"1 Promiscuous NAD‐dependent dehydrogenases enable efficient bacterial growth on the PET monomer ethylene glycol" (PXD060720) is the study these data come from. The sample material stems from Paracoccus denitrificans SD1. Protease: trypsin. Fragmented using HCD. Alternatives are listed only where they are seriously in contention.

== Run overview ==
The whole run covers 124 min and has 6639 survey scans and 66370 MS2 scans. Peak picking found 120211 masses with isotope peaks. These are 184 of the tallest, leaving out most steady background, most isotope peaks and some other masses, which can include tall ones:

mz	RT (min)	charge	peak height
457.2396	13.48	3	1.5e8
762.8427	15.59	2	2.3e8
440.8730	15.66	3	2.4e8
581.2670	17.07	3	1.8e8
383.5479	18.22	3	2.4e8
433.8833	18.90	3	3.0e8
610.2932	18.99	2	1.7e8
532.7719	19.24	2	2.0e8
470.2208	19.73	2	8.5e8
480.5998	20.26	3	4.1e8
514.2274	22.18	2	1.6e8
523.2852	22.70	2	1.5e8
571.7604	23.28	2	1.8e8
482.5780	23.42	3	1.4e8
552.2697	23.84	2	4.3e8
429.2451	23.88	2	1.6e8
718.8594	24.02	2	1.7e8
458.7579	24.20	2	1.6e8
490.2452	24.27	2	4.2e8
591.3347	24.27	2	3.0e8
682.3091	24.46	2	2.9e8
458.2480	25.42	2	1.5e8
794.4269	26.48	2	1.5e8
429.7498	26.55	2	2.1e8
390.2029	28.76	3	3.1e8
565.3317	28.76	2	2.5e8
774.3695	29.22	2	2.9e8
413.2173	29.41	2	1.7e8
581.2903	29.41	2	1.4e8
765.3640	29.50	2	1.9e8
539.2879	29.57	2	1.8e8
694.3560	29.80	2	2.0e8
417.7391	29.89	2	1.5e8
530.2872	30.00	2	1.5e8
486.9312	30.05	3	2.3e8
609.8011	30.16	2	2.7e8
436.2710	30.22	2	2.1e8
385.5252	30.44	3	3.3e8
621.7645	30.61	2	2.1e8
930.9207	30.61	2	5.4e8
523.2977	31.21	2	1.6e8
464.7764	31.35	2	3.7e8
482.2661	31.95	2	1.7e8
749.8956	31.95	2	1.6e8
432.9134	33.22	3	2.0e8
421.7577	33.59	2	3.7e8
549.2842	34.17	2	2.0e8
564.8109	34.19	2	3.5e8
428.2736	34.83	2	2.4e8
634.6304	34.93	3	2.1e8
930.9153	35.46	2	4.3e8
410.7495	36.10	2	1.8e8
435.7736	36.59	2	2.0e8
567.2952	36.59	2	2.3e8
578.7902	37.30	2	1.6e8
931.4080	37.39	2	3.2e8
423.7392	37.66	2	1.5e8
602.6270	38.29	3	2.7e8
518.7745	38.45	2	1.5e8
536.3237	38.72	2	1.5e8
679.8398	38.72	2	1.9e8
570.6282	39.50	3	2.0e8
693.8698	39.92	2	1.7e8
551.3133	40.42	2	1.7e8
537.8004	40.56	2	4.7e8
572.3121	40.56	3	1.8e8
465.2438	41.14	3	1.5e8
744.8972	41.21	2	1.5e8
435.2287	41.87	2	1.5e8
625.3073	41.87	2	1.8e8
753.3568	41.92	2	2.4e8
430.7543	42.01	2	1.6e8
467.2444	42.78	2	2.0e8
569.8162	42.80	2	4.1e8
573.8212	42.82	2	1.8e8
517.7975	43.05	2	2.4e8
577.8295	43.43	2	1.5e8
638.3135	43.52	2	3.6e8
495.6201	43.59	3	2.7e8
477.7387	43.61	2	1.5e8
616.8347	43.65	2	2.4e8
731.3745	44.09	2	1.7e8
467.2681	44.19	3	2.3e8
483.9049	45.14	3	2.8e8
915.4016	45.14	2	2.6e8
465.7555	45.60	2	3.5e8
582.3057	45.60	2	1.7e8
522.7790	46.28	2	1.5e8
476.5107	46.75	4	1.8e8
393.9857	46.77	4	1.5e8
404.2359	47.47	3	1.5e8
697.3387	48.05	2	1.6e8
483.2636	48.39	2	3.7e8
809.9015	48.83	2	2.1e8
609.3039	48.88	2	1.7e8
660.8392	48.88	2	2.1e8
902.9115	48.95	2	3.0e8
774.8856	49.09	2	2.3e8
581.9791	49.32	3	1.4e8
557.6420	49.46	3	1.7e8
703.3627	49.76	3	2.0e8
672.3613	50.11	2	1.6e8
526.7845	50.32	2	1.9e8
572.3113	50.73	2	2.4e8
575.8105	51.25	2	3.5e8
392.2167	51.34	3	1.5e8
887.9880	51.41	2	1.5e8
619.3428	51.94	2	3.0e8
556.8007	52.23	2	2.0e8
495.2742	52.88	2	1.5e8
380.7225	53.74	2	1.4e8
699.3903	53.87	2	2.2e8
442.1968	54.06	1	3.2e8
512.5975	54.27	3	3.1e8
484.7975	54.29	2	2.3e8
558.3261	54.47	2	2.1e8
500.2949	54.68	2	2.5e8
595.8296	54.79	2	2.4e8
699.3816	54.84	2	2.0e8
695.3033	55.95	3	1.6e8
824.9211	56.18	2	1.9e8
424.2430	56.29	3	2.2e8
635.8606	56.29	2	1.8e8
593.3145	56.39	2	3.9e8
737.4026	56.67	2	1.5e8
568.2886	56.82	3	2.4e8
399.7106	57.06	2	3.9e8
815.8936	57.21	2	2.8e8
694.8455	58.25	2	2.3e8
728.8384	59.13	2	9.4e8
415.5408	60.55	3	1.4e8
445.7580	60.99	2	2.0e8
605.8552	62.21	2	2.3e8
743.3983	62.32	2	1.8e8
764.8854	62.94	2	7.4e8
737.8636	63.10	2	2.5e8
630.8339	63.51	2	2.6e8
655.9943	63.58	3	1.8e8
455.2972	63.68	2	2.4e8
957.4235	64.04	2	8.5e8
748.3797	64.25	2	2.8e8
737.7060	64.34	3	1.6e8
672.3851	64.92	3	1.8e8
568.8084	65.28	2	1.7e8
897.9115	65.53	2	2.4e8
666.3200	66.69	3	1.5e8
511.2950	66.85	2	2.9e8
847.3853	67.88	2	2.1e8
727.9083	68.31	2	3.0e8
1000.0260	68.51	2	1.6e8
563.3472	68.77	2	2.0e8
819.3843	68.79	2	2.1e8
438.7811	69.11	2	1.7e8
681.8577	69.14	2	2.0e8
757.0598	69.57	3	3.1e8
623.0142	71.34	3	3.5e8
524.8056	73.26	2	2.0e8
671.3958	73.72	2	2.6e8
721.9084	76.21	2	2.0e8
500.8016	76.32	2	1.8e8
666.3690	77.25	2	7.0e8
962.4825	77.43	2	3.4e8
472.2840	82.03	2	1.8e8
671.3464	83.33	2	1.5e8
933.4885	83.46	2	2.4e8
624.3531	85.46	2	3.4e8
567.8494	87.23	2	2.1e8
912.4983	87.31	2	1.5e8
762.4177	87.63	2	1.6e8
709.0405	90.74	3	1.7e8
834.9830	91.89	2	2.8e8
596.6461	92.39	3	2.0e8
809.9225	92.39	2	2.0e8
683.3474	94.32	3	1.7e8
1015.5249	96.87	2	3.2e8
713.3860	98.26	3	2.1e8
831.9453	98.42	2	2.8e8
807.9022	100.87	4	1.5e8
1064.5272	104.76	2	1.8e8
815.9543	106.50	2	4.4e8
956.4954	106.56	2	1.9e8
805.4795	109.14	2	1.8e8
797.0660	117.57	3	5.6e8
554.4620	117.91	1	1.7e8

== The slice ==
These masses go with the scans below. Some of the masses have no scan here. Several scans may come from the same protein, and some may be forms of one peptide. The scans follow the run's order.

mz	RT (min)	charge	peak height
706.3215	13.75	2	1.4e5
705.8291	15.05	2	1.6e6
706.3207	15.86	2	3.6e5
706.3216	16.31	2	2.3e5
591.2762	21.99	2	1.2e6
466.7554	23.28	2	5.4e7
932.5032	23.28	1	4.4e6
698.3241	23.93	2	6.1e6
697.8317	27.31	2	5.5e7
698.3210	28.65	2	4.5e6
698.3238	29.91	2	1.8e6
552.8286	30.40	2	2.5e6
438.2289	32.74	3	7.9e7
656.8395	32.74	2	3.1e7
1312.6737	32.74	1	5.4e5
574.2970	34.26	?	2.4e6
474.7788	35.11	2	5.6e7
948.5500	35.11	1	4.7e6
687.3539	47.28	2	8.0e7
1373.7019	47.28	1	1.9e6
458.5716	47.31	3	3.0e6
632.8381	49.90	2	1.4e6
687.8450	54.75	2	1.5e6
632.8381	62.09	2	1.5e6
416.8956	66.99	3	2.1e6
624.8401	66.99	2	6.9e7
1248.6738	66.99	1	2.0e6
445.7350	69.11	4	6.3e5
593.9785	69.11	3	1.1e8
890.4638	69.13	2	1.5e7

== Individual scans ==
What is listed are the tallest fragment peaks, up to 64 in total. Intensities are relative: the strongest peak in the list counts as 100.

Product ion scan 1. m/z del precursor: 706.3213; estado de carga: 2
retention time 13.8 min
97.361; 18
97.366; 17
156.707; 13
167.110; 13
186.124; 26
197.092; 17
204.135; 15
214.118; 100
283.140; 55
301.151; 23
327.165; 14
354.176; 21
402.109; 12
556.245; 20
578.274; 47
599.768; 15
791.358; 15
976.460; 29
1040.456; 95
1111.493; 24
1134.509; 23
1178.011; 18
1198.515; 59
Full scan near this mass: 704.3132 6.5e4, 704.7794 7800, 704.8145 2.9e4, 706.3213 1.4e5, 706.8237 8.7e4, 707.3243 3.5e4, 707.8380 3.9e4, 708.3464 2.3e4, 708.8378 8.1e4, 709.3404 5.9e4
Ions assigned:
a2: 186.124
b2-NH3: 197.092
y2: 204.135
b2: 214.118
b3-H2O: 283.140
b3: 301.151
b4-H2O: 354.176
y11 2+: 556.245
y6: 578.274
y12 2+: 599.768
y10-CH4SO: 976.460
y10: 1040.456
y11: 1111.493
y12: 1198.515
Possible sequences:
  VNSAN[Deamidated]SLM[Oxidation]SDTAGK	85%
Protein: fructose-bisphosphate aldolase (Pden_1920, A1B3C0)

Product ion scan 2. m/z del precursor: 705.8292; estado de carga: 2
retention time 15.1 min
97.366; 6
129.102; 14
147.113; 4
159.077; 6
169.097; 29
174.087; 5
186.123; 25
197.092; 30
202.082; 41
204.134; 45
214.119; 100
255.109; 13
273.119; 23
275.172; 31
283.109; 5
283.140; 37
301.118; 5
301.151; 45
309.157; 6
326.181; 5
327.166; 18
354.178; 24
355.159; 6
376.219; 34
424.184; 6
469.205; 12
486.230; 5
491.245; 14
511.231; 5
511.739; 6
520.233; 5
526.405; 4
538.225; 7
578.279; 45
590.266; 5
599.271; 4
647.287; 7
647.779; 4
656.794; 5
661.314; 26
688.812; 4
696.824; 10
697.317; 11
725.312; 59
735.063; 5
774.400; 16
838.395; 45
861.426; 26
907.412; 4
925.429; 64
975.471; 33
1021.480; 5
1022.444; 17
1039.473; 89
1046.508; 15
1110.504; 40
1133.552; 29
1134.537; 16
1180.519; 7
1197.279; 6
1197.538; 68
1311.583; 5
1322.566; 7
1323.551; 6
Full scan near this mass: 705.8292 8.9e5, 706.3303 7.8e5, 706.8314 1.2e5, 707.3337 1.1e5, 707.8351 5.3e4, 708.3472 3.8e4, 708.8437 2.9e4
Relative to scan 1, the neutral mass is about 0.98 Da lighter. Shared peaks include that scan's b2, b3, y2 and y6. Moved by the same mass, divided by the ion's charge: scan 1's y10 to 1039.473, y11 to 1110.504, y12 to 1197.538, y12 2+ to 599.271.
Ions assigned:
y1-H2O: 129.102
y1: 147.113
internal SA: 159.077
internal NS-CO: 174.087
a2: 186.123
b2-NH3: 197.092
internal NS: 202.082
y2: 204.134
b2: 214.119
internal NSA-H2O: 255.109
internal NSA: 273.119
y3: 275.172
b3-H2O: 283.140
b3: 301.151
b4-H2O: 354.178
b4-NH3: 355.159
y4: 376.219
b5-NH3: 469.205
b5: 486.230
y5: 491.245
y10-H2O 2+: 511.231
y6: 578.279
y12-H2O 2+: 590.266
y12 2+: 599.271
y13-H2O 2+: 647.287
y13-NH3 2+: 647.779
y7-CH4SO: 661.314
prec-H2O 2+: 696.824
prec-NH3 2+: 697.317
y7: 725.312
y8-CH4SO: 774.400
y8: 838.395
y9-CH4SO: 861.426
y9-H2O: 907.412
y9: 925.429
y10-CH4SO: 975.471
y10-NH3: 1022.444
y10: 1039.473
y11-CH4SO: 1046.508
y11: 1110.504
y12-NH3: 1180.519
y12: 1197.538
y13: 1311.583
Possible sequences:
  VNSANSLM[Oxidation]SDTAGK	99%
Protein: fructose-bisphosphate aldolase (Pden_1920, A1B3C0)

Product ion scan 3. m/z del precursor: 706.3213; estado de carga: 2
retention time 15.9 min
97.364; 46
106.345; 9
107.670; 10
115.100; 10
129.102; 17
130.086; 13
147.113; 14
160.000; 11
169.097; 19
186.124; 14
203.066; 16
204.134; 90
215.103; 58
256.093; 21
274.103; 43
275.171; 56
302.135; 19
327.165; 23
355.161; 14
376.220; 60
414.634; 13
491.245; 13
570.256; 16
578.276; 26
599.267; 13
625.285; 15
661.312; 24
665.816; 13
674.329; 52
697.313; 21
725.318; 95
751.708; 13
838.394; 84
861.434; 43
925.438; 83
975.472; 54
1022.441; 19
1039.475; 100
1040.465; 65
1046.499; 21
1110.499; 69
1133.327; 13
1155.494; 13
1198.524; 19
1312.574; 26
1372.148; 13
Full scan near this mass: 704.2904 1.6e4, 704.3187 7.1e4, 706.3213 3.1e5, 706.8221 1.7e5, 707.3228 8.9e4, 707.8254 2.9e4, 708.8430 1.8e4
Relative to scan 2, this peptide measures about 0.98 Da heavier. Recurring here: scan 2's y5, y6, y7, y8, y9, y10, y11 and y12 2+. Shifted by that mass: scan 2's b2 to 215.103, b3 to 302.135, y13 to 1312.574.
Ions assigned:
y1-H2O: 129.102
y1-NH3: 130.086
y1: 147.113
y2-H2O: 186.124
internal N[Deamidated]S: 203.066
y2: 204.134
b2: 215.103
internal N[Deamidated]SA-H2O: 256.093
internal N[Deamidated]SA: 274.103
y3: 275.171
b3: 302.135
b4-H2O: 355.161
y4: 376.220
y5: 491.245
y6: 578.276
y12 2+: 599.267
y7-CH4SO: 661.312
prec-H2O 2+: 697.313
y7: 725.318
y8: 838.394
y9-CH4SO: 861.434
y9: 925.438
y10-CH4SO: 975.472
y10-NH3: 1022.441
y10: 1039.475
y11: 1110.499
y13: 1312.574
Possible sequences:
  VN[Deamidated]SANSLM[Oxidation]SDTAGK	99%
Protein: fructose-bisphosphate aldolase (Pden_1920, A1B3C0)

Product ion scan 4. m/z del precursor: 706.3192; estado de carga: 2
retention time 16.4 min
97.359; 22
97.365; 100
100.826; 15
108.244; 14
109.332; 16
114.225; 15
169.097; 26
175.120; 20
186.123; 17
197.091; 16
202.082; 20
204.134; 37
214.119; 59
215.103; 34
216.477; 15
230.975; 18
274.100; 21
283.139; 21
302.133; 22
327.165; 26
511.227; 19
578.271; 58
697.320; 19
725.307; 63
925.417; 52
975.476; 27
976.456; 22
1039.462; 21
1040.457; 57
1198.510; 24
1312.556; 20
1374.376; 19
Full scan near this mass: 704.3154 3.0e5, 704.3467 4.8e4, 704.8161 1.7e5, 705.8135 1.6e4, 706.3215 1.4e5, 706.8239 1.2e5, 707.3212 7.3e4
Same precursor as scan 1, but 3 min later. The peaks in common include scan 1's b2, y2, y6, y10 and y12.
Ions assigned:
a2: 186.123
b2-NH3: 197.091
internal NS: 202.082
y2: 204.134
b2: 214.119
internal SAN[Deamidated]: 274.100
b3-H2O: 283.139
y6: 578.271
prec-H2O 2+: 697.320
y7: 725.307
y9: 925.417
y10: 1040.457
y12: 1198.510
y13: 1312.556
Possible sequences:
  VNSAN[Deamidated]SLM[Oxidation]SDTAGK	95%
Protein: fructose-bisphosphate aldolase (Pden_1920, A1B3C0)

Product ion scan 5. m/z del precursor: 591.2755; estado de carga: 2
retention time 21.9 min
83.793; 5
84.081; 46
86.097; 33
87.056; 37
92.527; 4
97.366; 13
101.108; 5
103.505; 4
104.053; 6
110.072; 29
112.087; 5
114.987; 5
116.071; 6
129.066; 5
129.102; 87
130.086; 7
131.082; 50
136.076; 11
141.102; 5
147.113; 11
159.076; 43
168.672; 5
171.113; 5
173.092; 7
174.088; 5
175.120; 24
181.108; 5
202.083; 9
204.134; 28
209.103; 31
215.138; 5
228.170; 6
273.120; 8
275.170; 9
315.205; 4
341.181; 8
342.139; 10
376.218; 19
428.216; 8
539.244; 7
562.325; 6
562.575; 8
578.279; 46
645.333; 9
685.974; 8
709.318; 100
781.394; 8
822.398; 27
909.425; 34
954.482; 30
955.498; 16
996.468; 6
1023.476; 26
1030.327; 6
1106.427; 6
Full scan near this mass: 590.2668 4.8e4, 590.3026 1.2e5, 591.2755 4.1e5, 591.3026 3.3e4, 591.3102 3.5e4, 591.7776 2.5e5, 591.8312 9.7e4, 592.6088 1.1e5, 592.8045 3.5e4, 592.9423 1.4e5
Relative to scan 2, the neutral mass is about 229.11 Da lighter. Recurring here: scan 2's y1, y2, y3, y4 and y6.
Ions assigned:
Imm-K-NH3: 84.081
Imm-L/I: 86.097
Imm-N: 87.056
Imm-K: 101.108
Imm-M: 104.053
internal AG: 129.066
y1-H2O: 129.102
y1-NH3: 130.086
a2: 131.082
y1: 147.113
b2: 159.076
internal TA: 173.092
internal NS-CO: 174.088
internal NS: 202.083
y2: 204.134
b3: 273.120
y3: 275.170
b4-H2O: 342.139
y4: 376.218
y11-NH3 2+: 539.244
y6: 578.279
y7: 709.318
y8: 822.398
y9: 909.425
y10: 1023.476
Possible sequences:
  SANSLMSDTAGK	99%
Protein: fructose-bisphosphate aldolase (Pden_1920, A1B3C0)

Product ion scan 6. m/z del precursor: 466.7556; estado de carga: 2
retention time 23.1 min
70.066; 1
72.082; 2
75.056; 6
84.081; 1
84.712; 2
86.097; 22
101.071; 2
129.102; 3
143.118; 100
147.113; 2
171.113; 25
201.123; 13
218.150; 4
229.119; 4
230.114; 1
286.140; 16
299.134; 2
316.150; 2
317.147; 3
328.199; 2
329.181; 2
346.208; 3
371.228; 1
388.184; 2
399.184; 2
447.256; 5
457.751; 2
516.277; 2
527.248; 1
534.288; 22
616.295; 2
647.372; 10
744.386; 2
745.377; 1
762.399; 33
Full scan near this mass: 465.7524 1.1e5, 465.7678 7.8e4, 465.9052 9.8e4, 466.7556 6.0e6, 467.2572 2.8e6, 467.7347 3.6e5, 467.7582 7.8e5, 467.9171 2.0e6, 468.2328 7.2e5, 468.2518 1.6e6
Ions assigned:
Imm-K-NH3: 84.081
Imm-L/I: 86.097
Imm-Q: 101.071
y1-H2O: 129.102
a2: 143.118
y1: 147.113
b2: 171.113
y2-NH3: 201.123
y2: 218.150
internal ID: 229.119
internal TQ: 230.114
b3: 286.140
internal STQ-H2O: 299.134
internal DIS: 316.150
internal STQ: 317.147
y3-H2O: 328.199
y3-NH3: 329.181
y3: 346.208
internal STQA: 388.184
y4: 447.256
prec-H2O 2+: 457.751
y5-H2O: 516.277
y5: 534.288
y6: 647.372
y7-H2O: 744.386
y7-NH3: 745.377
y7: 762.399
Possible sequences:
  GIDISTQAK	99%
Protein: fructose-bisphosphate aldolase (Pden_1920, A1B3C0)

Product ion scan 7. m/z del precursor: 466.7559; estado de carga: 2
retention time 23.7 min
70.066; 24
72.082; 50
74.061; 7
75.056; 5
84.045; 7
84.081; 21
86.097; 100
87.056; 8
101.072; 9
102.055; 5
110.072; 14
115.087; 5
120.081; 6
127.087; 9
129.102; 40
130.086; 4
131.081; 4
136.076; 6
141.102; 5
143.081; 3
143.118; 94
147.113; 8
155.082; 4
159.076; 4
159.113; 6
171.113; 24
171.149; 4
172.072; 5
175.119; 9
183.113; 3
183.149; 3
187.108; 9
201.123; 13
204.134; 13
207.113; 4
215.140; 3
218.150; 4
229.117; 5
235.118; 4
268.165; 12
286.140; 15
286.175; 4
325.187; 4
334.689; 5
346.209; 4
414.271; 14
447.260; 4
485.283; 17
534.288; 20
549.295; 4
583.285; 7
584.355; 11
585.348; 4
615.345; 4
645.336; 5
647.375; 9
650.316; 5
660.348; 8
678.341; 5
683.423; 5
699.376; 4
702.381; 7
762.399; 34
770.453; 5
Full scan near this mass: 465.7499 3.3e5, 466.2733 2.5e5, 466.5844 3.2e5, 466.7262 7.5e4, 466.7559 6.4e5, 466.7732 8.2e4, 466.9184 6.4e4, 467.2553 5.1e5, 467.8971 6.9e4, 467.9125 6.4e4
The same precursor as scan 6. The peaks in common include that scan's b3, y1, y2, y3, y4, y5, y6 and y7.
Ions assigned:
Imm-T: 74.061
Imm-Q-NH3: 84.045
Imm-K-NH3: 84.081
Imm-L/I: 86.097
Imm-Q: 101.072
y1-H2O: 129.102
y1-NH3: 130.086
a2: 143.118
y1: 147.113
b2: 171.113
y2-NH3: 201.123
y2: 218.150
internal ID: 229.117
b3: 286.140
y3: 346.209
y4: 447.260
y5: 534.288
y6: 647.375
y7: 762.399
Possible sequences:
  GIDISTQAK	99%
Protein: fructose-bisphosphate aldolase (Pden_1920, A1B3C0)

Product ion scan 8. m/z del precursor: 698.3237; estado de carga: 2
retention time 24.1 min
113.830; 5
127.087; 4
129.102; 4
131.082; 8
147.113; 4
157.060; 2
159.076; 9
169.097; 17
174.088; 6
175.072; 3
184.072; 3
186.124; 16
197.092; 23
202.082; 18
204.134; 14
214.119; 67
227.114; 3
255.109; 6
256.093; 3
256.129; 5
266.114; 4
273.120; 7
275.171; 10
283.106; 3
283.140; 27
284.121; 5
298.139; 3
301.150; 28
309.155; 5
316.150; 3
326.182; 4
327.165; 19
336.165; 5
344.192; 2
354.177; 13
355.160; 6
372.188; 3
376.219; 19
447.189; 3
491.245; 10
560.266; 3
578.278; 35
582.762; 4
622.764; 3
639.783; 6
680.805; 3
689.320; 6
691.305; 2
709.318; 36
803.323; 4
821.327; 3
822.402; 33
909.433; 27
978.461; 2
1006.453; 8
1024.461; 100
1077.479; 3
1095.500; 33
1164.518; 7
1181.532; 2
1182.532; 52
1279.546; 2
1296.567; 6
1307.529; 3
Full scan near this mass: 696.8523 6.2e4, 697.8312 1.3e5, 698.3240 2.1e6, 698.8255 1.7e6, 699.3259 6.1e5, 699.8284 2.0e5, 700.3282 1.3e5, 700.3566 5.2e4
Relative to scan 4, the neutral mass is about 15.99 Da lighter. Recurring here: that scan's b2, y2 and y6. Shifted by that mass: scan 4's y7 to 709.318, y9 to 909.433, y10 to 1024.461, y12 to 1182.532, y13 to 1296.567.
Ions assigned:
y1-H2O: 129.102
internal SA-CO: 131.082
y1: 147.113
internal SA: 159.076
internal NS-CO: 174.088
internal NS-H2O: 184.072
a2: 186.124
b2-NH3: 197.092
internal NS: 202.082
y2: 204.134
b2: 214.119
internal NSA-H2O: 255.109
internal NSA: 273.120
y3: 275.171
b3-H2O: 283.140
b3-NH3: 284.121
internal N[Deamidated]SL-H2O: 298.139
b3: 301.150
internal N[Deamidated]SL: 316.150
a4: 344.192
b4-H2O: 354.177
y7 2+: 355.160
b4: 372.188
y4: 376.219
internal N[Deamidated]SLM: 447.189
y5: 491.245
y6-H2O: 560.266
y6: 578.278
y12-H2O 2+: 582.762
y13-H2O 2+: 639.783
prec-H2O 2+: 689.320
y7-H2O: 691.305
y7: 709.318
y8: 822.402
y9: 909.433
y10-H2O: 1006.453
y10: 1024.461
y11-H2O: 1077.479
y11: 1095.500
y12-H2O: 1164.518
y12: 1182.532
y13-NH3: 1279.546
y13: 1296.567
Possible sequences:
  VNSAN[Deamidated]SLMSDTAGK	99%
Protein: fructose-bisphosphate aldolase (Pden_1920, A1B3C0)

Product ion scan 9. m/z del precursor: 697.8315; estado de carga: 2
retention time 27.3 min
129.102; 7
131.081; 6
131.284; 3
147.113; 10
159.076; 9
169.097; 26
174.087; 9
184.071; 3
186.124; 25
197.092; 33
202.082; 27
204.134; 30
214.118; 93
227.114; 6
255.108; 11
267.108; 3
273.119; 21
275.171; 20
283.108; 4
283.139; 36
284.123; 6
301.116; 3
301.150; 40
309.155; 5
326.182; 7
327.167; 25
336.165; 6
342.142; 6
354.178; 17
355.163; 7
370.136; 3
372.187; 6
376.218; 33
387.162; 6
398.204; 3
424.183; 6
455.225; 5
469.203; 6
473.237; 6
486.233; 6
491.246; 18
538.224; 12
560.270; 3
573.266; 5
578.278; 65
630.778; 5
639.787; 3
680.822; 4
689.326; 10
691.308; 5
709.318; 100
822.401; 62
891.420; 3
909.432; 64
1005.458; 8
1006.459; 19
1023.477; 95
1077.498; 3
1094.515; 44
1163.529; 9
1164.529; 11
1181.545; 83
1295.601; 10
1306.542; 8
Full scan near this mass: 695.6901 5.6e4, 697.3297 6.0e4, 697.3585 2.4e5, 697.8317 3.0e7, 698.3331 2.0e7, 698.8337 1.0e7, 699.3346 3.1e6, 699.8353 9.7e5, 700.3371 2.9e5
Compared with scan 8, the neutral mass is about 0.98 Da lighter. The peaks in common include that scan's y3, y4, y5, y6, y7, y7 2+, y8 and y9. Moved by the same mass: that scan's y10 to 1023.477, y11 to 1094.515, y12 to 1181.545.
Ions assigned:
y1-H2O: 129.102
internal SA-CO: 131.081
y1: 147.113
internal SA: 159.076
internal NS-CO: 174.087
internal NS-H2O: 184.071
a2: 186.124
b2-NH3: 197.092
internal NS: 202.082
y2: 204.134
b2: 214.118
internal NSA-H2O: 255.108
internal NSA: 273.119
y3: 275.171
b3-H2O: 283.139
b3-NH3: 284.123
b3: 301.150
b4-H2O: 354.178
y7 2+: 355.163
b4: 372.187
y4: 376.218
internal NSAN: 387.162
y9 2+: 455.225
b5-NH3: 469.203
y5-H2O: 473.237
b5: 486.233
y5: 491.246
y6-H2O: 560.270
b6: 573.266
y6: 578.278
y13-NH3 2+: 639.787
prec-NH3 2+: 689.326
y7-H2O: 691.308
y7: 709.318
y8: 822.401
y9-H2O: 891.420
y9: 909.432
y10-H2O: 1005.458
y10-NH3: 1006.459
y10: 1023.477
y11: 1094.515
y12-H2O: 1163.529
y12-NH3: 1164.529
y12: 1181.545
Possible sequences:
  VNSANSLMSDTAGK	99%
Protein: fructose-bisphosphate aldolase (Pden_1920, A1B3C0)

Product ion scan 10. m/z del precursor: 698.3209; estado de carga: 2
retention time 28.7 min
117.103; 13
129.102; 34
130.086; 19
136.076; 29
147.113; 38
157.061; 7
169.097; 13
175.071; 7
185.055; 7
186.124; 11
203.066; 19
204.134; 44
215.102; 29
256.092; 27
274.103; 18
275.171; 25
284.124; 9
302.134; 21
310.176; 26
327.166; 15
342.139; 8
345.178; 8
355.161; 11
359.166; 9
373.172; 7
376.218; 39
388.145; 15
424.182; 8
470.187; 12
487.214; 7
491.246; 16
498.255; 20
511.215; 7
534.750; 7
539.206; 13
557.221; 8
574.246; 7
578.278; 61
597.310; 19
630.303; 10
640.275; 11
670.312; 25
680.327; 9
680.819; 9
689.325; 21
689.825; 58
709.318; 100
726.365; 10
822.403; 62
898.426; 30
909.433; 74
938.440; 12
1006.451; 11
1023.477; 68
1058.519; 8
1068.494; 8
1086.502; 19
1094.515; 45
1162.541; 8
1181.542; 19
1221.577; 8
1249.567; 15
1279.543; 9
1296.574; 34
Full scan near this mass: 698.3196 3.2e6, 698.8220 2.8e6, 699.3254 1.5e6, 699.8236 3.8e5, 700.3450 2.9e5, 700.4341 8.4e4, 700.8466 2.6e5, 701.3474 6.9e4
Same precursor as scan 8, but 5 min later. A modification may sit on another residue here, which would move the fragments between the two sites. Recurring here: scan 8's y4, y5, y6, y7, y7 2+, y8, y9 and y13.
Ions assigned:
y1-H2O: 129.102
y1-NH3: 130.086
y1: 147.113
internal N[Deamidated]S-CO: 175.071
internal N[Deamidated]S-H2O: 185.055
y2-H2O: 186.124
internal N[Deamidated]S: 203.066
y2: 204.134
b2: 215.102
internal N[Deamidated]SA-H2O: 256.092
internal N[Deamidated]SA: 274.103
y3: 275.171
b3-H2O: 284.124
b3: 302.134
a4: 345.178
y7 2+: 355.161
b4: 373.172
y4: 376.218
internal N[Deamidated]SAN: 388.145
b5-NH3: 470.187
b5: 487.214
y5: 491.246
b6-NH3: 557.221
b6: 574.246
y6: 578.278
y13-NH3 2+: 640.275
prec-H2O 2+: 689.325
y7: 709.318
y8: 822.403
y9: 909.433
y10-NH3: 1006.451
y10: 1023.477
y11: 1094.515
y12: 1181.542
y13-NH3: 1279.543
y13: 1296.574
Possible sequences:
  VN[Deamidated]SANSLMSDTAGK	99%
Protein: fructose-bisphosphate aldolase (Pden_1920, A1B3C0)

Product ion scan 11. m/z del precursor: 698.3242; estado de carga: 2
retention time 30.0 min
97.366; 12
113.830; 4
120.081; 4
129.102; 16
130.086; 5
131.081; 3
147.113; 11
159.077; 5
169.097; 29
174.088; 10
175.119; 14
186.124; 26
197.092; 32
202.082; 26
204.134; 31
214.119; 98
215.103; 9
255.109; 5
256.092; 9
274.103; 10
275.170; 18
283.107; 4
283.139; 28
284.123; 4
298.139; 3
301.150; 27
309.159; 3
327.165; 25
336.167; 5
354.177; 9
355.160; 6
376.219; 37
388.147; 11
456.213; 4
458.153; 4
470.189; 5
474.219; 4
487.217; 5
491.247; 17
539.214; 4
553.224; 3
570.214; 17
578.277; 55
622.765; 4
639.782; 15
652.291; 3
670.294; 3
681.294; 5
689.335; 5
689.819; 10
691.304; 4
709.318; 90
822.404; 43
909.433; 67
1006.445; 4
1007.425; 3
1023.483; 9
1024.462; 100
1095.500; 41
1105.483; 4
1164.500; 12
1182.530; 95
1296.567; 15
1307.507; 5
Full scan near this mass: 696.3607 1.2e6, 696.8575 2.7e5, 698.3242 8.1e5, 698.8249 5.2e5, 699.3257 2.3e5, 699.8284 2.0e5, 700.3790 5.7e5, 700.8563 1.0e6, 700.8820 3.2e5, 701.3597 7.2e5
The same precursor as scan 8, but 6 min later. The peaks in common include that scan's y7, y7 2+, y8, y9, y10, y11, y12 and y13.
Ions assigned:
y1-H2O: 129.102
y1-NH3: 130.086
internal SA-CO: 131.081
y1: 147.113
internal SA: 159.077
internal NS-CO: 174.088
a2: 186.124
b2-NH3: 197.092
internal NS: 202.082
y2: 204.134
b2: 214.119
internal SAN[Deamidated]-H2O: 256.092
internal SAN[Deamidated]: 274.103
y3: 275.170
b3-H2O: 283.139
b3-NH3: 284.123
b3: 301.150
b4-H2O: 354.177
y7 2+: 355.160
y4: 376.219
internal NSAN[Deamidated]: 388.147
b5-NH3: 470.189
y5-NH3: 474.219
b5: 487.217
y5: 491.247
y6: 578.277
y13-H2O 2+: 639.782
y7-H2O: 691.304
y7: 709.318
y8: 822.404
y9: 909.433
y10-H2O: 1006.445
y10-NH3: 1007.425
y10: 1024.462
y11: 1095.500
y12: 1182.530
y13: 1296.567
Possible sequences:
  VNSAN[Deamidated]SLMSDTAGK	99%
Protein: fructose-bisphosphate aldolase (Pden_1920, A1B3C0)

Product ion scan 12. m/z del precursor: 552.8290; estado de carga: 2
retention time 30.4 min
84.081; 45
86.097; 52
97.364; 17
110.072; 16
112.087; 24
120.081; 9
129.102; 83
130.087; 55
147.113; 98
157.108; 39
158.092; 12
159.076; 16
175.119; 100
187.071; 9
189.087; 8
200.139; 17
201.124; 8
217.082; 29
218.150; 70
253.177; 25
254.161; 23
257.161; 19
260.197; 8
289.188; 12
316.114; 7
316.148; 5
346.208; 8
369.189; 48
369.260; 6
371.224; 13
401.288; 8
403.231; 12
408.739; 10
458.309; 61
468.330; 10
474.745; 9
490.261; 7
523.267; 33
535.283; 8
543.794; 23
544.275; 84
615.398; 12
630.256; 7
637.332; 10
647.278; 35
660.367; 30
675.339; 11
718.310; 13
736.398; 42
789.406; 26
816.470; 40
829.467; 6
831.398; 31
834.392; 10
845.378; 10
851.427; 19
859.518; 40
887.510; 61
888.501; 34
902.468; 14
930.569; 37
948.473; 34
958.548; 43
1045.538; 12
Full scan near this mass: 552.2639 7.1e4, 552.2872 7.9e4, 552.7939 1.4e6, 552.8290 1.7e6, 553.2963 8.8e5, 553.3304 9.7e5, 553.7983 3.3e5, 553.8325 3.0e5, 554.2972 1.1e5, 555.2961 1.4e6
Ions assigned:
Imm-K-NH3: 84.081
Imm-L/I: 86.097
Imm-R-NH3: 112.087
Imm-F: 120.081
y1-H2O: 129.102
y1-NH3: 130.087
y1: 147.113
y2-H2O: 200.139
y2-NH3: 201.124
y2: 218.150
y3: 289.188
y4: 346.208
b3: 369.260
b7-H2O 2+: 371.224
y5: 403.231
b8 2+: 408.739
b4: 468.330
y6: 490.261
b5: 615.398
y7: 637.332
y8: 736.398
b8: 816.470
a9: 859.518
b9: 887.510
b10: 958.548
Possible sequences:
  RIVVFSGGAAK	99%
Protein: fructose-bisphosphate aldolase (Pden_1920, A1B3C0)
Likely interfering peptide: RPDYDALVR, 2+, precursor 552.79. Ions: y1 175.119, b2 254.161, b3 369.189, y4 458.309, b5 647.278, b6 718.310, b7 831.398, y7 851.427, y8 948.473

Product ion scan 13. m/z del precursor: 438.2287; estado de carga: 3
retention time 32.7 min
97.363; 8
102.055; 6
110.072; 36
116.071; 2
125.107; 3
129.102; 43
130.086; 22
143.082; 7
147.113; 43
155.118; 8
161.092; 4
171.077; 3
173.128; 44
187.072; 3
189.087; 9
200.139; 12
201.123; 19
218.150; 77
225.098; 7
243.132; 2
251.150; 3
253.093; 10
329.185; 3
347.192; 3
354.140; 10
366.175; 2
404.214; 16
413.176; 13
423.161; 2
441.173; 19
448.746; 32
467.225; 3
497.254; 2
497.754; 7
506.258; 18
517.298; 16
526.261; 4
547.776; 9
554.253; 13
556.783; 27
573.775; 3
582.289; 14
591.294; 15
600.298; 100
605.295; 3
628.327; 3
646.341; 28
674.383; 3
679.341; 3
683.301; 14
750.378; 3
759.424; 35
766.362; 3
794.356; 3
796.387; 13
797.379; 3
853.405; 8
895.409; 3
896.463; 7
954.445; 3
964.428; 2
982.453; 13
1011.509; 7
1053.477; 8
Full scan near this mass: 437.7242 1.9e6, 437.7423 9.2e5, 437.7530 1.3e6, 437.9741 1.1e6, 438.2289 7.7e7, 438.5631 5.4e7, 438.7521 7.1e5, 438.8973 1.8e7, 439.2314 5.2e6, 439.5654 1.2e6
Ions assigned:
Imm-E: 102.055
Imm-H: 110.072
y1-H2O: 129.102
y1-NH3: 130.086
y1: 147.113
internal ST-CO: 161.092
internal ST-H2O: 171.077
a2: 173.128
internal GE: 187.072
internal ST: 189.087
y2-H2O: 200.139
b2: 201.123
y2: 218.150
internal DH-CO: 225.098
internal LE: 243.132
internal HL: 251.150
internal DH: 253.093
y3-H2O: 329.185
y3: 347.192
internal TDH: 354.140
internal DHL: 366.175
y4: 404.214
internal STDH: 441.173
y8 2+: 448.746
internal TDHL: 467.225
y9-H2O 2+: 497.254
y9 2+: 506.258
y5: 517.298
a5: 526.261
y10-H2O 2+: 547.776
b5: 554.253
y10 2+: 556.783
y11-H2O 2+: 591.294
y11 2+: 600.298
y6-H2O: 628.327
y6: 646.341
y7: 759.424
b7: 796.387
y9: 1011.509
Possible sequences:
  LSTDHLELGEAK	99%
Protein: fructose-bisphosphate aldolase (Pden_1920, A1B3C0)

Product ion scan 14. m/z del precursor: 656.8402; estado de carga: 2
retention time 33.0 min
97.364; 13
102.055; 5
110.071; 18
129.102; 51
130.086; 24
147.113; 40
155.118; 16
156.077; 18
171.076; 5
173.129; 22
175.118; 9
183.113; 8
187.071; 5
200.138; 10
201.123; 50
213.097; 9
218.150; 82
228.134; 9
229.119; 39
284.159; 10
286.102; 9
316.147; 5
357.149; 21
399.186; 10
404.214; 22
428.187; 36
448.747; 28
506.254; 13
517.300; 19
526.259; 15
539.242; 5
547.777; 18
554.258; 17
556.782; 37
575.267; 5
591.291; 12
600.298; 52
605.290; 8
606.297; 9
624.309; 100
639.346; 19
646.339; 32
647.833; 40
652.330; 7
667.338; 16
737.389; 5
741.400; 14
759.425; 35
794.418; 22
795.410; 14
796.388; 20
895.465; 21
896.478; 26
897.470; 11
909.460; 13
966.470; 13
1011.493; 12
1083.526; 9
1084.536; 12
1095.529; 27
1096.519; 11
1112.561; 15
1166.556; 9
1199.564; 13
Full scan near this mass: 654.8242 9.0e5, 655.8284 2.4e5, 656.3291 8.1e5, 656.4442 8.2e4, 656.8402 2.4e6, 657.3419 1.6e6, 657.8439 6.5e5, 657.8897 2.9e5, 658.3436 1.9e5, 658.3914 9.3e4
The same neutral mass as scan 13, in a different charge state and at about the same time. Recurring here: scan 13's y5, y6, y7, y8 2+, y9, y9 2+, y10 2+ and y11 2+.
Ions assigned:
Imm-E: 102.055
Imm-H: 110.071
y1-H2O: 129.102
y1-NH3: 130.086
y1: 147.113
a2: 173.129
b2-H2O: 183.113
internal GE: 187.071
y2-H2O: 200.138
b2: 201.123
y2: 218.150
b3-H2O: 284.159
b4-H2O: 399.186
y4: 404.214
y8 2+: 448.747
y9 2+: 506.254
y5: 517.300
a5: 526.259
y10-H2O 2+: 547.777
b5: 554.258
y10 2+: 556.782
y11-H2O 2+: 591.291
y11 2+: 600.298
a6: 639.346
y6: 646.339
prec-H2O 2+: 647.833
b6: 667.338
y7-H2O: 741.400
y7: 759.425
b7: 796.388
y8: 896.478
b8: 909.460
b9: 966.470
y9: 1011.493
b10: 1095.529
y10: 1112.561
b11: 1166.556
Possible sequences:
  LSTDHLELGEAK	99%
Protein: fructose-bisphosphate aldolase (Pden_1920, A1B3C0)

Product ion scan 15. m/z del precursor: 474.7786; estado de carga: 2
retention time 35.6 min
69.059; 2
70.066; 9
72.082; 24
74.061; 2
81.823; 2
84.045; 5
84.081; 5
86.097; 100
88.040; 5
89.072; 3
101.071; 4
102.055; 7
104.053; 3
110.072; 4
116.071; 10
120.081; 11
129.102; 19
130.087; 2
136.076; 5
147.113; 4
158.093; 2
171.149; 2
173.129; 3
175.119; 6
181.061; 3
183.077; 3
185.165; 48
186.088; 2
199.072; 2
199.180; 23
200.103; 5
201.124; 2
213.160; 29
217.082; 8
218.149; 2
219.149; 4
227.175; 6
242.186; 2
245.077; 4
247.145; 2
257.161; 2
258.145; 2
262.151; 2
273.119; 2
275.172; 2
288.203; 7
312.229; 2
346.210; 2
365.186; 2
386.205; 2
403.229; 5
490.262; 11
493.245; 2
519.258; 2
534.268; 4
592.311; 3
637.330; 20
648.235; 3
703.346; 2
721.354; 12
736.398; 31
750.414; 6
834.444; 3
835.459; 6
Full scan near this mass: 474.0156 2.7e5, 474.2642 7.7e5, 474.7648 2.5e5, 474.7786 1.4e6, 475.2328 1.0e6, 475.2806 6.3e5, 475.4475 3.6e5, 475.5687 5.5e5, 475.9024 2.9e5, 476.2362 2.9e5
Compared with scan 12, the neutral mass is about 156.10 Da lighter. Shared peaks include that scan's y1, y2, y4, y5, y6, y7 and y8. Shifted by that mass: that scan's b3 to 213.160 (b2 here), b4 to 312.229 (b3 here).
Ions assigned:
Imm-V: 72.082
Imm-K-NH3: 84.081
Imm-L/I: 86.097
Imm-F: 120.081
y1-H2O: 129.102
y1-NH3: 130.087
y1: 147.113
a2: 185.165
internal GGA: 186.088
internal GAA: 200.103
y2-NH3: 201.124
b2: 213.160
y2: 218.149
internal VF-CO: 219.149
internal VF: 247.145
internal SGGA: 273.119
b3: 312.229
y4: 346.210
y5-NH3: 386.205
y5: 403.229
y6: 490.262
y7: 637.330
y8: 736.398
y9: 835.459
Possible sequences:
  IVVFSGGAAK	98%
Protein: fructose-bisphosphate aldolase (Pden_1920, A1B3C0)

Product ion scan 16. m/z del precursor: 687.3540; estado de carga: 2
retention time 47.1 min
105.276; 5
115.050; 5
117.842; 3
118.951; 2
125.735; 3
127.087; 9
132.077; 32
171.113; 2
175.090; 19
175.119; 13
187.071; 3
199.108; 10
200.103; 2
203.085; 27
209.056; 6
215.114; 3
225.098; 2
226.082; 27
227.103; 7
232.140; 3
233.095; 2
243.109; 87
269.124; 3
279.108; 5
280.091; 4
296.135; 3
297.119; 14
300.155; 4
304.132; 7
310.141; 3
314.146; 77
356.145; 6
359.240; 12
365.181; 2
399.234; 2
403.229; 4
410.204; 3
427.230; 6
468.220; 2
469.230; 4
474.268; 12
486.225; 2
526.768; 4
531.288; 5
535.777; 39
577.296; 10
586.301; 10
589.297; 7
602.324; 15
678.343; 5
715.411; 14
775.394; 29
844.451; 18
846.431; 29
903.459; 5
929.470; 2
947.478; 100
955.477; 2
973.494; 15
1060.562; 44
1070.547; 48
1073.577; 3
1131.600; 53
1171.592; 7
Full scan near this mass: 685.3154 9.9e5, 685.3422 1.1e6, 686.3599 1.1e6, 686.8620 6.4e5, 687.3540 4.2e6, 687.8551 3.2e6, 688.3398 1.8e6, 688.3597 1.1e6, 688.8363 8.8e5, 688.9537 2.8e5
Ions assigned:
y1: 175.119
internal DA: 187.071
internal QA: 200.103
a2: 215.114
b2-H2O: 225.098
b2-NH3: 226.082
b2: 243.109
b3-H2O: 296.135
b3-NH3: 297.119
internal DAL: 300.155
b3: 314.146
y3: 359.240
a4: 399.234
b4-NH3: 410.204
b4: 427.230
y4: 474.268
y5: 589.297
prec-H2O 2+: 678.343
y7: 775.394
y8: 846.431
y9-H2O: 929.470
y9: 947.478
y10: 1060.562
y11: 1131.600
Possible sequences:
  NQAITASVDDALR	99%
Protein: fructose-bisphosphate aldolase (Pden_1920, A1B3C0)
Likely interfering peptide: AMTPEELAQVER, 2+, precursor 687.34. Ions: b2 203.085, b3 304.132, y3 403.229, y4 531.288, y5 602.324, y6 715.411, y7 844.451, y8 973.494, y9 1070.547, y10 1171.592

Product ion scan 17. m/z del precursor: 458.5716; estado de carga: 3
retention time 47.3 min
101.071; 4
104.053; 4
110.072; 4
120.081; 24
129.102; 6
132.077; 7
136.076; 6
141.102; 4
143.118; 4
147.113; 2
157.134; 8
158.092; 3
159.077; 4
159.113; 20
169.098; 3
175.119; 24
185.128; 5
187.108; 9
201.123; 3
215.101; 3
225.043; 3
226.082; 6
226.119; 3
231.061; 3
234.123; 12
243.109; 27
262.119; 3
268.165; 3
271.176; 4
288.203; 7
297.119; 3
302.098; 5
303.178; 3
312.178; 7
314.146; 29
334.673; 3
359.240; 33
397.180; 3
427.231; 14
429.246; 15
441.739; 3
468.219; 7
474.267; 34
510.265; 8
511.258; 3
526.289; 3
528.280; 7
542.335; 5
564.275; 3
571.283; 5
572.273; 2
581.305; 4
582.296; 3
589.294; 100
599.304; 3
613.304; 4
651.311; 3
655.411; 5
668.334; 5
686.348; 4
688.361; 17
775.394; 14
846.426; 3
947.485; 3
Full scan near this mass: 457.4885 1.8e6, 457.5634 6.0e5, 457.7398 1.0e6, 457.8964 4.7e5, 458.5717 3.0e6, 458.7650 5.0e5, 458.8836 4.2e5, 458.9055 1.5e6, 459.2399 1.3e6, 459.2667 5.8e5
The same neutral mass as scan 16, in a different charge state and at about the same time. Recurring here: that scan's b4, y1, y3, y4, y5, y7, y8 and y9.
Ions assigned:
Imm-Q: 101.071
internal AI-CO: 157.134
y1-NH3: 158.092
internal AS: 159.077
internal SV-CO: 159.113
internal SV-H2O: 169.098
y1: 175.119
internal AI: 185.128
internal SV: 187.108
internal VD: 215.101
b2-NH3: 226.082
internal DD: 231.061
b2: 243.109
y2-NH3: 271.176
y2: 288.203
b3-NH3: 297.119
internal DDA: 302.098
b3: 314.146
y3: 359.240
b4: 427.231
y4: 474.267
b5-H2O: 510.265
b5: 528.280
y5-H2O: 571.283
y5-NH3: 572.273
b6-H2O: 581.305
y5: 589.294
b7-H2O: 668.334
b7: 686.348
y6: 688.361
y7: 775.394
y8: 846.426
y9: 947.485
Possible sequences:
  NQAITASVDDALR	99%
Protein: fructose-bisphosphate aldolase (Pden_1920, A1B3C0)

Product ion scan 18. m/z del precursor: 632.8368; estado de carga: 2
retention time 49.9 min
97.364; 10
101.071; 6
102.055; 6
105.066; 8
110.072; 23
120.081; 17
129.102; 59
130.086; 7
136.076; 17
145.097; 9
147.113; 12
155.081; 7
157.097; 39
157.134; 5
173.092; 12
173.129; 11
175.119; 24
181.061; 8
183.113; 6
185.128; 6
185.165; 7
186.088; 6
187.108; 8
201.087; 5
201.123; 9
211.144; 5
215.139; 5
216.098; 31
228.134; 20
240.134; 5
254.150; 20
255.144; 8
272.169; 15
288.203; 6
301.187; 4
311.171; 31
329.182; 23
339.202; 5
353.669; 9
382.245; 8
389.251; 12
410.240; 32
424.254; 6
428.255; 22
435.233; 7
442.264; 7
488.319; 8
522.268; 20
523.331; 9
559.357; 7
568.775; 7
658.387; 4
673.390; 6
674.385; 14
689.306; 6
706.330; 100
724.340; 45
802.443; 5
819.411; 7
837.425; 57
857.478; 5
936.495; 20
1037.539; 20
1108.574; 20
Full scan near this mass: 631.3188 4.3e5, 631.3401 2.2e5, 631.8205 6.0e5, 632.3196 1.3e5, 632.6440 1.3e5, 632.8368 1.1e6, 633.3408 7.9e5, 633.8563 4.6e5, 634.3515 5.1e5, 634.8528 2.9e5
Ions assigned:
a2: 129.102
Imm-Y: 136.076
internal AT-CO: 145.097
internal AT-H2O: 155.081
b2: 157.097
internal AT: 173.092
internal TV-CO: 173.129
y1: 175.119
internal TV-H2O: 183.113
internal TV: 201.123
b3: 228.134
y2-NH3: 255.144
y2: 272.169
a4: 301.187
b4-H2O: 311.171
b4: 329.182
y5-H2O 2+: 353.669
b5-H2O: 410.240
b5: 428.255
y3: 435.233
y4: 522.268
y5-H2O: 706.330
y5: 724.340
y6-H2O: 819.411
y6: 837.425
y7: 936.495
y8: 1037.539
y9: 1108.574
Possible sequences:
  GVATVIW[Oxidation]SYPR	90%
Protein: fructose-bisphosphate aldolase (Pden_1920, A1B3C0)

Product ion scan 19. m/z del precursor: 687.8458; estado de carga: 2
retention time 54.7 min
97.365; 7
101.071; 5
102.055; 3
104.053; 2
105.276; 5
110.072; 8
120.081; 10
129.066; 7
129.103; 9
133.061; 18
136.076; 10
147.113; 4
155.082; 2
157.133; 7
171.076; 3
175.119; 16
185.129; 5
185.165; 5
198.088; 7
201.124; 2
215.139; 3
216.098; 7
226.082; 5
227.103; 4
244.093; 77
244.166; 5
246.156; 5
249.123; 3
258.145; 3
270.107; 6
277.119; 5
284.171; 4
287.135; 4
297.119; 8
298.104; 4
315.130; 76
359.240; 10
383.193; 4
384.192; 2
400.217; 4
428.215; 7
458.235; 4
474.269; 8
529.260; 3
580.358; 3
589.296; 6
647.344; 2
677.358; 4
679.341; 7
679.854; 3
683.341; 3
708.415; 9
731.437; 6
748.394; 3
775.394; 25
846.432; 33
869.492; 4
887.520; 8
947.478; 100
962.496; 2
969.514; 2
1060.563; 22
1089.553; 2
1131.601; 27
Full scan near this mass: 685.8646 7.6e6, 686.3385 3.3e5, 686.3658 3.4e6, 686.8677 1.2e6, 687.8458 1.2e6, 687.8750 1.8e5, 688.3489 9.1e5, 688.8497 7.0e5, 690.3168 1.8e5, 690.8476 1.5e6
Compared with scan 16, this peptide measures about 0.98 Da heavier. The peaks in common include that scan's y3, y4, y5, y7, y8, y9, y10 and y11. Moved by the same mass: scan 16's b2 to 244.093, b3 to 315.130, b4 to 428.215.
Ions assigned:
Imm-Q: 101.071
internal AI-CO: 157.133
y1: 175.119
internal AI: 185.129
internal IT: 215.139
a2: 216.098
b2-H2O: 226.082
b2: 244.093
internal ASV: 258.145
a3: 287.135
b3-H2O: 297.119
b3-NH3: 298.104
b3: 315.130
y3: 359.240
a4: 400.217
b4: 428.215
y4: 474.269
b5: 529.260
y5: 589.296
y7: 775.394
y8: 846.432
y9: 947.478
y10: 1060.563
y11: 1131.601
Possible sequences:
  N[Deamidated]QAITASVDDALR	90%
  NQ[Deamidated]AITASVDDALR	5%
Protein: fructose-bisphosphate aldolase (Pden_1920, A1B3C0)

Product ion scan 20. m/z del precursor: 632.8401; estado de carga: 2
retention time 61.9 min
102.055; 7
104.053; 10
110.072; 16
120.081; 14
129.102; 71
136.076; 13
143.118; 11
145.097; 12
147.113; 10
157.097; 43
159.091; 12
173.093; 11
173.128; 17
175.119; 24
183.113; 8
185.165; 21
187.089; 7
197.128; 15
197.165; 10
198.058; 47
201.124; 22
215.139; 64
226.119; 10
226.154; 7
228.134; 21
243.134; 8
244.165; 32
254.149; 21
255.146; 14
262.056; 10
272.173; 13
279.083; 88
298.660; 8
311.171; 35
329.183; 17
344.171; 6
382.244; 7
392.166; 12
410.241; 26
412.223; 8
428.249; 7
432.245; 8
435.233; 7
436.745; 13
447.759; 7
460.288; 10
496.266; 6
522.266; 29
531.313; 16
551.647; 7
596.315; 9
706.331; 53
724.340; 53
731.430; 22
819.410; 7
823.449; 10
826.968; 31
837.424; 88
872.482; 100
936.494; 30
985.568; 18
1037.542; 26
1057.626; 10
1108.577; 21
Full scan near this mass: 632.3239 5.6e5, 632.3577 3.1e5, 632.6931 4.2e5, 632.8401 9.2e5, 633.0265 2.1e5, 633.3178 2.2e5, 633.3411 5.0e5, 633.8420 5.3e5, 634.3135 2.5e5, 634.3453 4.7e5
Same precursor as scan 18, but 12 min later. Shared peaks include scan 18's y2, y3, y4, y5, y6, y7, y8 and y9.
Ions assigned:
a2: 129.102
Imm-Y: 136.076
internal AT-CO: 145.097
b2: 157.097
Imm-W: 159.091
internal AT: 173.093
internal TV-CO: 173.128
y1: 175.119
internal TV-H2O: 183.113
internal TV: 201.124
b3: 228.134
y2-NH3: 255.146
y2: 272.173
b4-H2O: 311.171
b4: 329.183
b5-H2O: 410.241
b5: 428.249
y3: 435.233
y4: 522.266
y5-H2O: 706.331
y5: 724.340
y6-H2O: 819.410
y6: 837.424
y7: 936.494
y8: 1037.542
y9: 1108.577
Possible sequences:
  GVATVIW[Oxidation]SYPR	90%
Protein: fructose-bisphosphate aldolase (Pden_1920, A1B3C0)

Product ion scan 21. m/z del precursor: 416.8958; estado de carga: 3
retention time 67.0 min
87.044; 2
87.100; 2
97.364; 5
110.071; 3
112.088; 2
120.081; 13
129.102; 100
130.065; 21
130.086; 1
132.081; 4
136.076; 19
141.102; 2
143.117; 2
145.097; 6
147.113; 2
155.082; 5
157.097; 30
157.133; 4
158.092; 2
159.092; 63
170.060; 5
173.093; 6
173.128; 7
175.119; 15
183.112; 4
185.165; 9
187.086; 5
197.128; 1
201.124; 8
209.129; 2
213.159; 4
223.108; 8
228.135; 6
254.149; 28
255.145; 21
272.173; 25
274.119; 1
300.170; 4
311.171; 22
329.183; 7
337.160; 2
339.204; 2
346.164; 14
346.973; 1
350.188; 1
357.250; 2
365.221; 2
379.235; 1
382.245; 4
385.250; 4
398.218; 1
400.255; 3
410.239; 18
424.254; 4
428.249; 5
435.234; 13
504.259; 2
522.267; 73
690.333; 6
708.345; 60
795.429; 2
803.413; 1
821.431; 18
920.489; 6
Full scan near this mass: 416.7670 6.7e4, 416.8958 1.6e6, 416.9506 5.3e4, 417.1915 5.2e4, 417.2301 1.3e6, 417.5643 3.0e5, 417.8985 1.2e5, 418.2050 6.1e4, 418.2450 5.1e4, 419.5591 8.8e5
Relative to scan 18, the neutral mass is about 15.99 Da lighter. The peaks in common include scan 18's b2, b3, b4, b5, y1, y2, y3 and y4. Shifted by that mass: scan 18's y5 to 708.345, y6 to 821.431, y7 to 920.489.
Ions assigned:
Imm-R-NH3: 112.088
a2: 129.102
Imm-Y: 136.076
internal AT-CO: 145.097
internal AT-H2O: 155.082
b2: 157.097
y1-NH3: 158.092
Imm-W: 159.092
internal AT: 173.093
internal TV-CO: 173.128
y1: 175.119
internal TV-H2O: 183.112
internal VI-CO: 185.165
internal TV: 201.124
internal VI: 213.159
b3: 228.135
y2-NH3: 255.145
y2: 272.173
internal WS: 274.119
internal IW: 300.170
b4-H2O: 311.171
b4: 329.183
y5-NH3 2+: 346.164
a5: 400.255
b5-H2O: 410.239
b5: 428.249
y3: 435.234
y4-H2O: 504.259
y4: 522.267
y5-H2O: 690.333
y5: 708.345
y6-H2O: 803.413
y6: 821.431
y7: 920.489
Possible sequences:
  GVATVIWSYPR	99%
Protein: fructose-bisphosphate aldolase (Pden_1920, A1B3C0)

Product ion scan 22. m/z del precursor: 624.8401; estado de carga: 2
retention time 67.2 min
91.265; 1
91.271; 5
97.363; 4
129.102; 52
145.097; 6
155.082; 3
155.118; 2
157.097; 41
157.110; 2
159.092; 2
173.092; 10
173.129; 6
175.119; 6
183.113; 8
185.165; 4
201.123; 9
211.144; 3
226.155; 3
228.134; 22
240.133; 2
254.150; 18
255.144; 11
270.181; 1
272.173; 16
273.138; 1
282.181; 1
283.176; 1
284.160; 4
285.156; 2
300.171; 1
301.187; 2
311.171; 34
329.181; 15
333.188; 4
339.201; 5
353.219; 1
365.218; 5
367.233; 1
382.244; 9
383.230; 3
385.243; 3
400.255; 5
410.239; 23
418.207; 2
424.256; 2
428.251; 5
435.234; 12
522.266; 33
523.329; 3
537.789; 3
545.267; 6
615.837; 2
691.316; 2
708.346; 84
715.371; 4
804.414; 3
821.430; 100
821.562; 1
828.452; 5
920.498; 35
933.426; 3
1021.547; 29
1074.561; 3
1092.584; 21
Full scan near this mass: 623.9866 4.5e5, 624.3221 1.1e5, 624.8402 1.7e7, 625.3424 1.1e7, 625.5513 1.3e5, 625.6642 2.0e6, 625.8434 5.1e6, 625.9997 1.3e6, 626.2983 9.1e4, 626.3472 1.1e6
Same neutral mass as scan 21, in a different charge state and at about the same time. Recurring here: scan 21's b5, y1, y2, y3, y4, y5, y6 and y7.
Ions assigned:
a2: 129.102
internal AT-CO: 145.097
internal AT-H2O: 155.082
b2: 157.097
y1-H2O: 157.110
Imm-W: 159.092
internal AT: 173.092
internal TV-CO: 173.129
y1: 175.119
internal TV-H2O: 183.113
internal TV: 201.123
b3: 228.134
y2-NH3: 255.144
y2: 272.173
internal IW: 300.171
a4: 301.187
b4-H2O: 311.171
b4: 329.181
internal ATVI: 385.243
a5: 400.255
b5-H2O: 410.239
y3-NH3: 418.207
b5: 428.251
y3: 435.234
y4: 522.266
y9-H2O 2+: 537.789
prec-H2O 2+: 615.837
y5-NH3: 691.316
y5: 708.346
y6: 821.430
y7: 920.498
y8: 1021.547
b10: 1074.561
y9: 1092.584
Possible sequences:
  GVATVIWSYPR	99%
Protein: fructose-bisphosphate aldolase (Pden_1920, A1B3C0)

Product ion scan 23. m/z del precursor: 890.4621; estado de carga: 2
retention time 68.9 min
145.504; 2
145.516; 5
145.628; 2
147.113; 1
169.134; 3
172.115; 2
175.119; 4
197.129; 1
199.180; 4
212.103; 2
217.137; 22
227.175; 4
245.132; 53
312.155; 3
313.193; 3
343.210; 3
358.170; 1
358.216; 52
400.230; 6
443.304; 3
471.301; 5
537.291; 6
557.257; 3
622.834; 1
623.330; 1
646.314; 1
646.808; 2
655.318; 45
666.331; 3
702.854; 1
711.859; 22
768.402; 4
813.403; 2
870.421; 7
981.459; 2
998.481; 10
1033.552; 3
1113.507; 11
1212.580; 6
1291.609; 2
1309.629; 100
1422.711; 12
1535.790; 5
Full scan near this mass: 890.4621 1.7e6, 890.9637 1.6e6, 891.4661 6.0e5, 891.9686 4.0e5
Ions assigned:
internal PV-CO: 169.134
y1: 175.119
internal PV: 197.129
internal II-CO: 199.180
a2: 217.137
internal II: 227.175
b2: 245.132
internal PVD: 312.155
y3: 343.210
b3: 358.216
y4: 400.230
a4: 443.304
b4: 471.301
y5: 537.291
y10 2+: 557.257
y12-H2O 2+: 646.314
y12-NH3 2+: 646.808
y12 2+: 655.318
y6: 666.331
y13-H2O 2+: 702.854
y13 2+: 711.859
y14 2+: 768.402
y7: 813.403
y8: 870.421
y9-NH3: 981.459
y9: 998.481
y10: 1113.507
y11: 1212.580
y12-H2O: 1291.609
y12: 1309.629
y13: 1422.711
y14: 1535.790
Possible sequences:
  MIILPVDQGFEHGPAR	99%
Protein: fructose-bisphosphate aldolase (Pden_1920, A1B3C0)

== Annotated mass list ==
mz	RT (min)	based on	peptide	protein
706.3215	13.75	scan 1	VNSAN[Deamidated]SLM[Oxidation]SDTAGK	fructose-bisphosphate aldolase (A1B3C0)
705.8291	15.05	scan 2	VNSANSLM[Oxidation]SDTAGK	fructose-bisphosphate aldolase (A1B3C0)
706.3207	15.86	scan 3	VN[Deamidated]SANSLM[Oxidation]SDTAGK	fructose-bisphosphate aldolase (A1B3C0)
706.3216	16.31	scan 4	VNSAN[Deamidated]SLM[Oxidation]SDTAGK	fructose-bisphosphate aldolase (A1B3C0)
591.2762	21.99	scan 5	SANSLMSDTAGK	fructose-bisphosphate aldolase (A1B3C0)
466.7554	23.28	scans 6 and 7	GIDISTQAK	fructose-bisphosphate aldolase (A1B3C0)
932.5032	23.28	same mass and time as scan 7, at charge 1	GIDISTQAK	fructose-bisphosphate aldolase (A1B3C0)
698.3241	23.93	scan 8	VNSAN[Deamidated]SLMSDTAGK	fructose-bisphosphate aldolase (A1B3C0)
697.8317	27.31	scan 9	VNSANSLMSDTAGK	fructose-bisphosphate aldolase (A1B3C0)
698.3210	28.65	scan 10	VN[Deamidated]SANSLMSDTAGK	fructose-bisphosphate aldolase (A1B3C0)
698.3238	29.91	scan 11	VNSAN[Deamidated]SLMSDTAGK	fructose-bisphosphate aldolase (A1B3C0)
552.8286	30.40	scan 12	RIVVFSGGAAK	fructose-bisphosphate aldolase (A1B3C0)
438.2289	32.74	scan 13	LSTDHLELGEAK	fructose-bisphosphate aldolase (A1B3C0)
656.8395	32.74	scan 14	LSTDHLELGEAK	fructose-bisphosphate aldolase (A1B3C0)
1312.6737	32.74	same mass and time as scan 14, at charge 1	LSTDHLELGEAK	fructose-bisphosphate aldolase (A1B3C0)
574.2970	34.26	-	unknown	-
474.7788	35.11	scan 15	IVVFSGGAAK	fructose-bisphosphate aldolase (A1B3C0)
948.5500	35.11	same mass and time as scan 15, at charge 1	IVVFSGGAAK	fructose-bisphosphate aldolase (A1B3C0)
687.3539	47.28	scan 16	NQAITASVDDALR	fructose-bisphosphate aldolase (A1B3C0)
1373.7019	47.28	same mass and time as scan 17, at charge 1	NQAITASVDDALR	fructose-bisphosphate aldolase (A1B3C0)
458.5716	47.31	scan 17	NQAITASVDDALR	fructose-bisphosphate aldolase (A1B3C0)
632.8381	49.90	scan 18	GVATVIW[Oxidation]SYPR	fructose-bisphosphate aldolase (A1B3C0)
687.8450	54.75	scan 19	N[Deamidated]QAITASVDDALR (site uncertain)	fructose-bisphosphate aldolase (A1B3C0)
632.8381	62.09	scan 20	GVATVIW[Oxidation]SYPR	fructose-bisphosphate aldolase (A1B3C0)
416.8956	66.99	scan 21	GVATVIWSYPR	fructose-bisphosphate aldolase (A1B3C0)
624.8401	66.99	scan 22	GVATVIWSYPR	fructose-bisphosphate aldolase (A1B3C0)
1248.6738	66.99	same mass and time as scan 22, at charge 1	GVATVIWSYPR	fructose-bisphosphate aldolase (A1B3C0)
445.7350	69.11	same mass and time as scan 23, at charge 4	MIILPVDQGFEHGPAR	fructose-bisphosphate aldolase (A1B3C0)
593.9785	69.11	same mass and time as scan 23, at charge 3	MIILPVDQGFEHGPAR	fructose-bisphosphate aldolase (A1B3C0)
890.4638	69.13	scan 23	MIILPVDQGFEHGPAR	fructose-bisphosphate aldolase (A1B3C0)

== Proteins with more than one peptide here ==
- Scans 1, 2, 3, 4, 5, 6, 7, 8, 9, 10, 11, 12, 13, 14, 15, 16, 17, 18, 19, 20, 21, 22 and 23: 9 peptides of fructose-bisphosphate aldolase (Pden_1920, A1B3C0). These scans cover residues 40-55, 105-131, 166-176, 210-221, 228-236 and 250-260 of its 309 residues.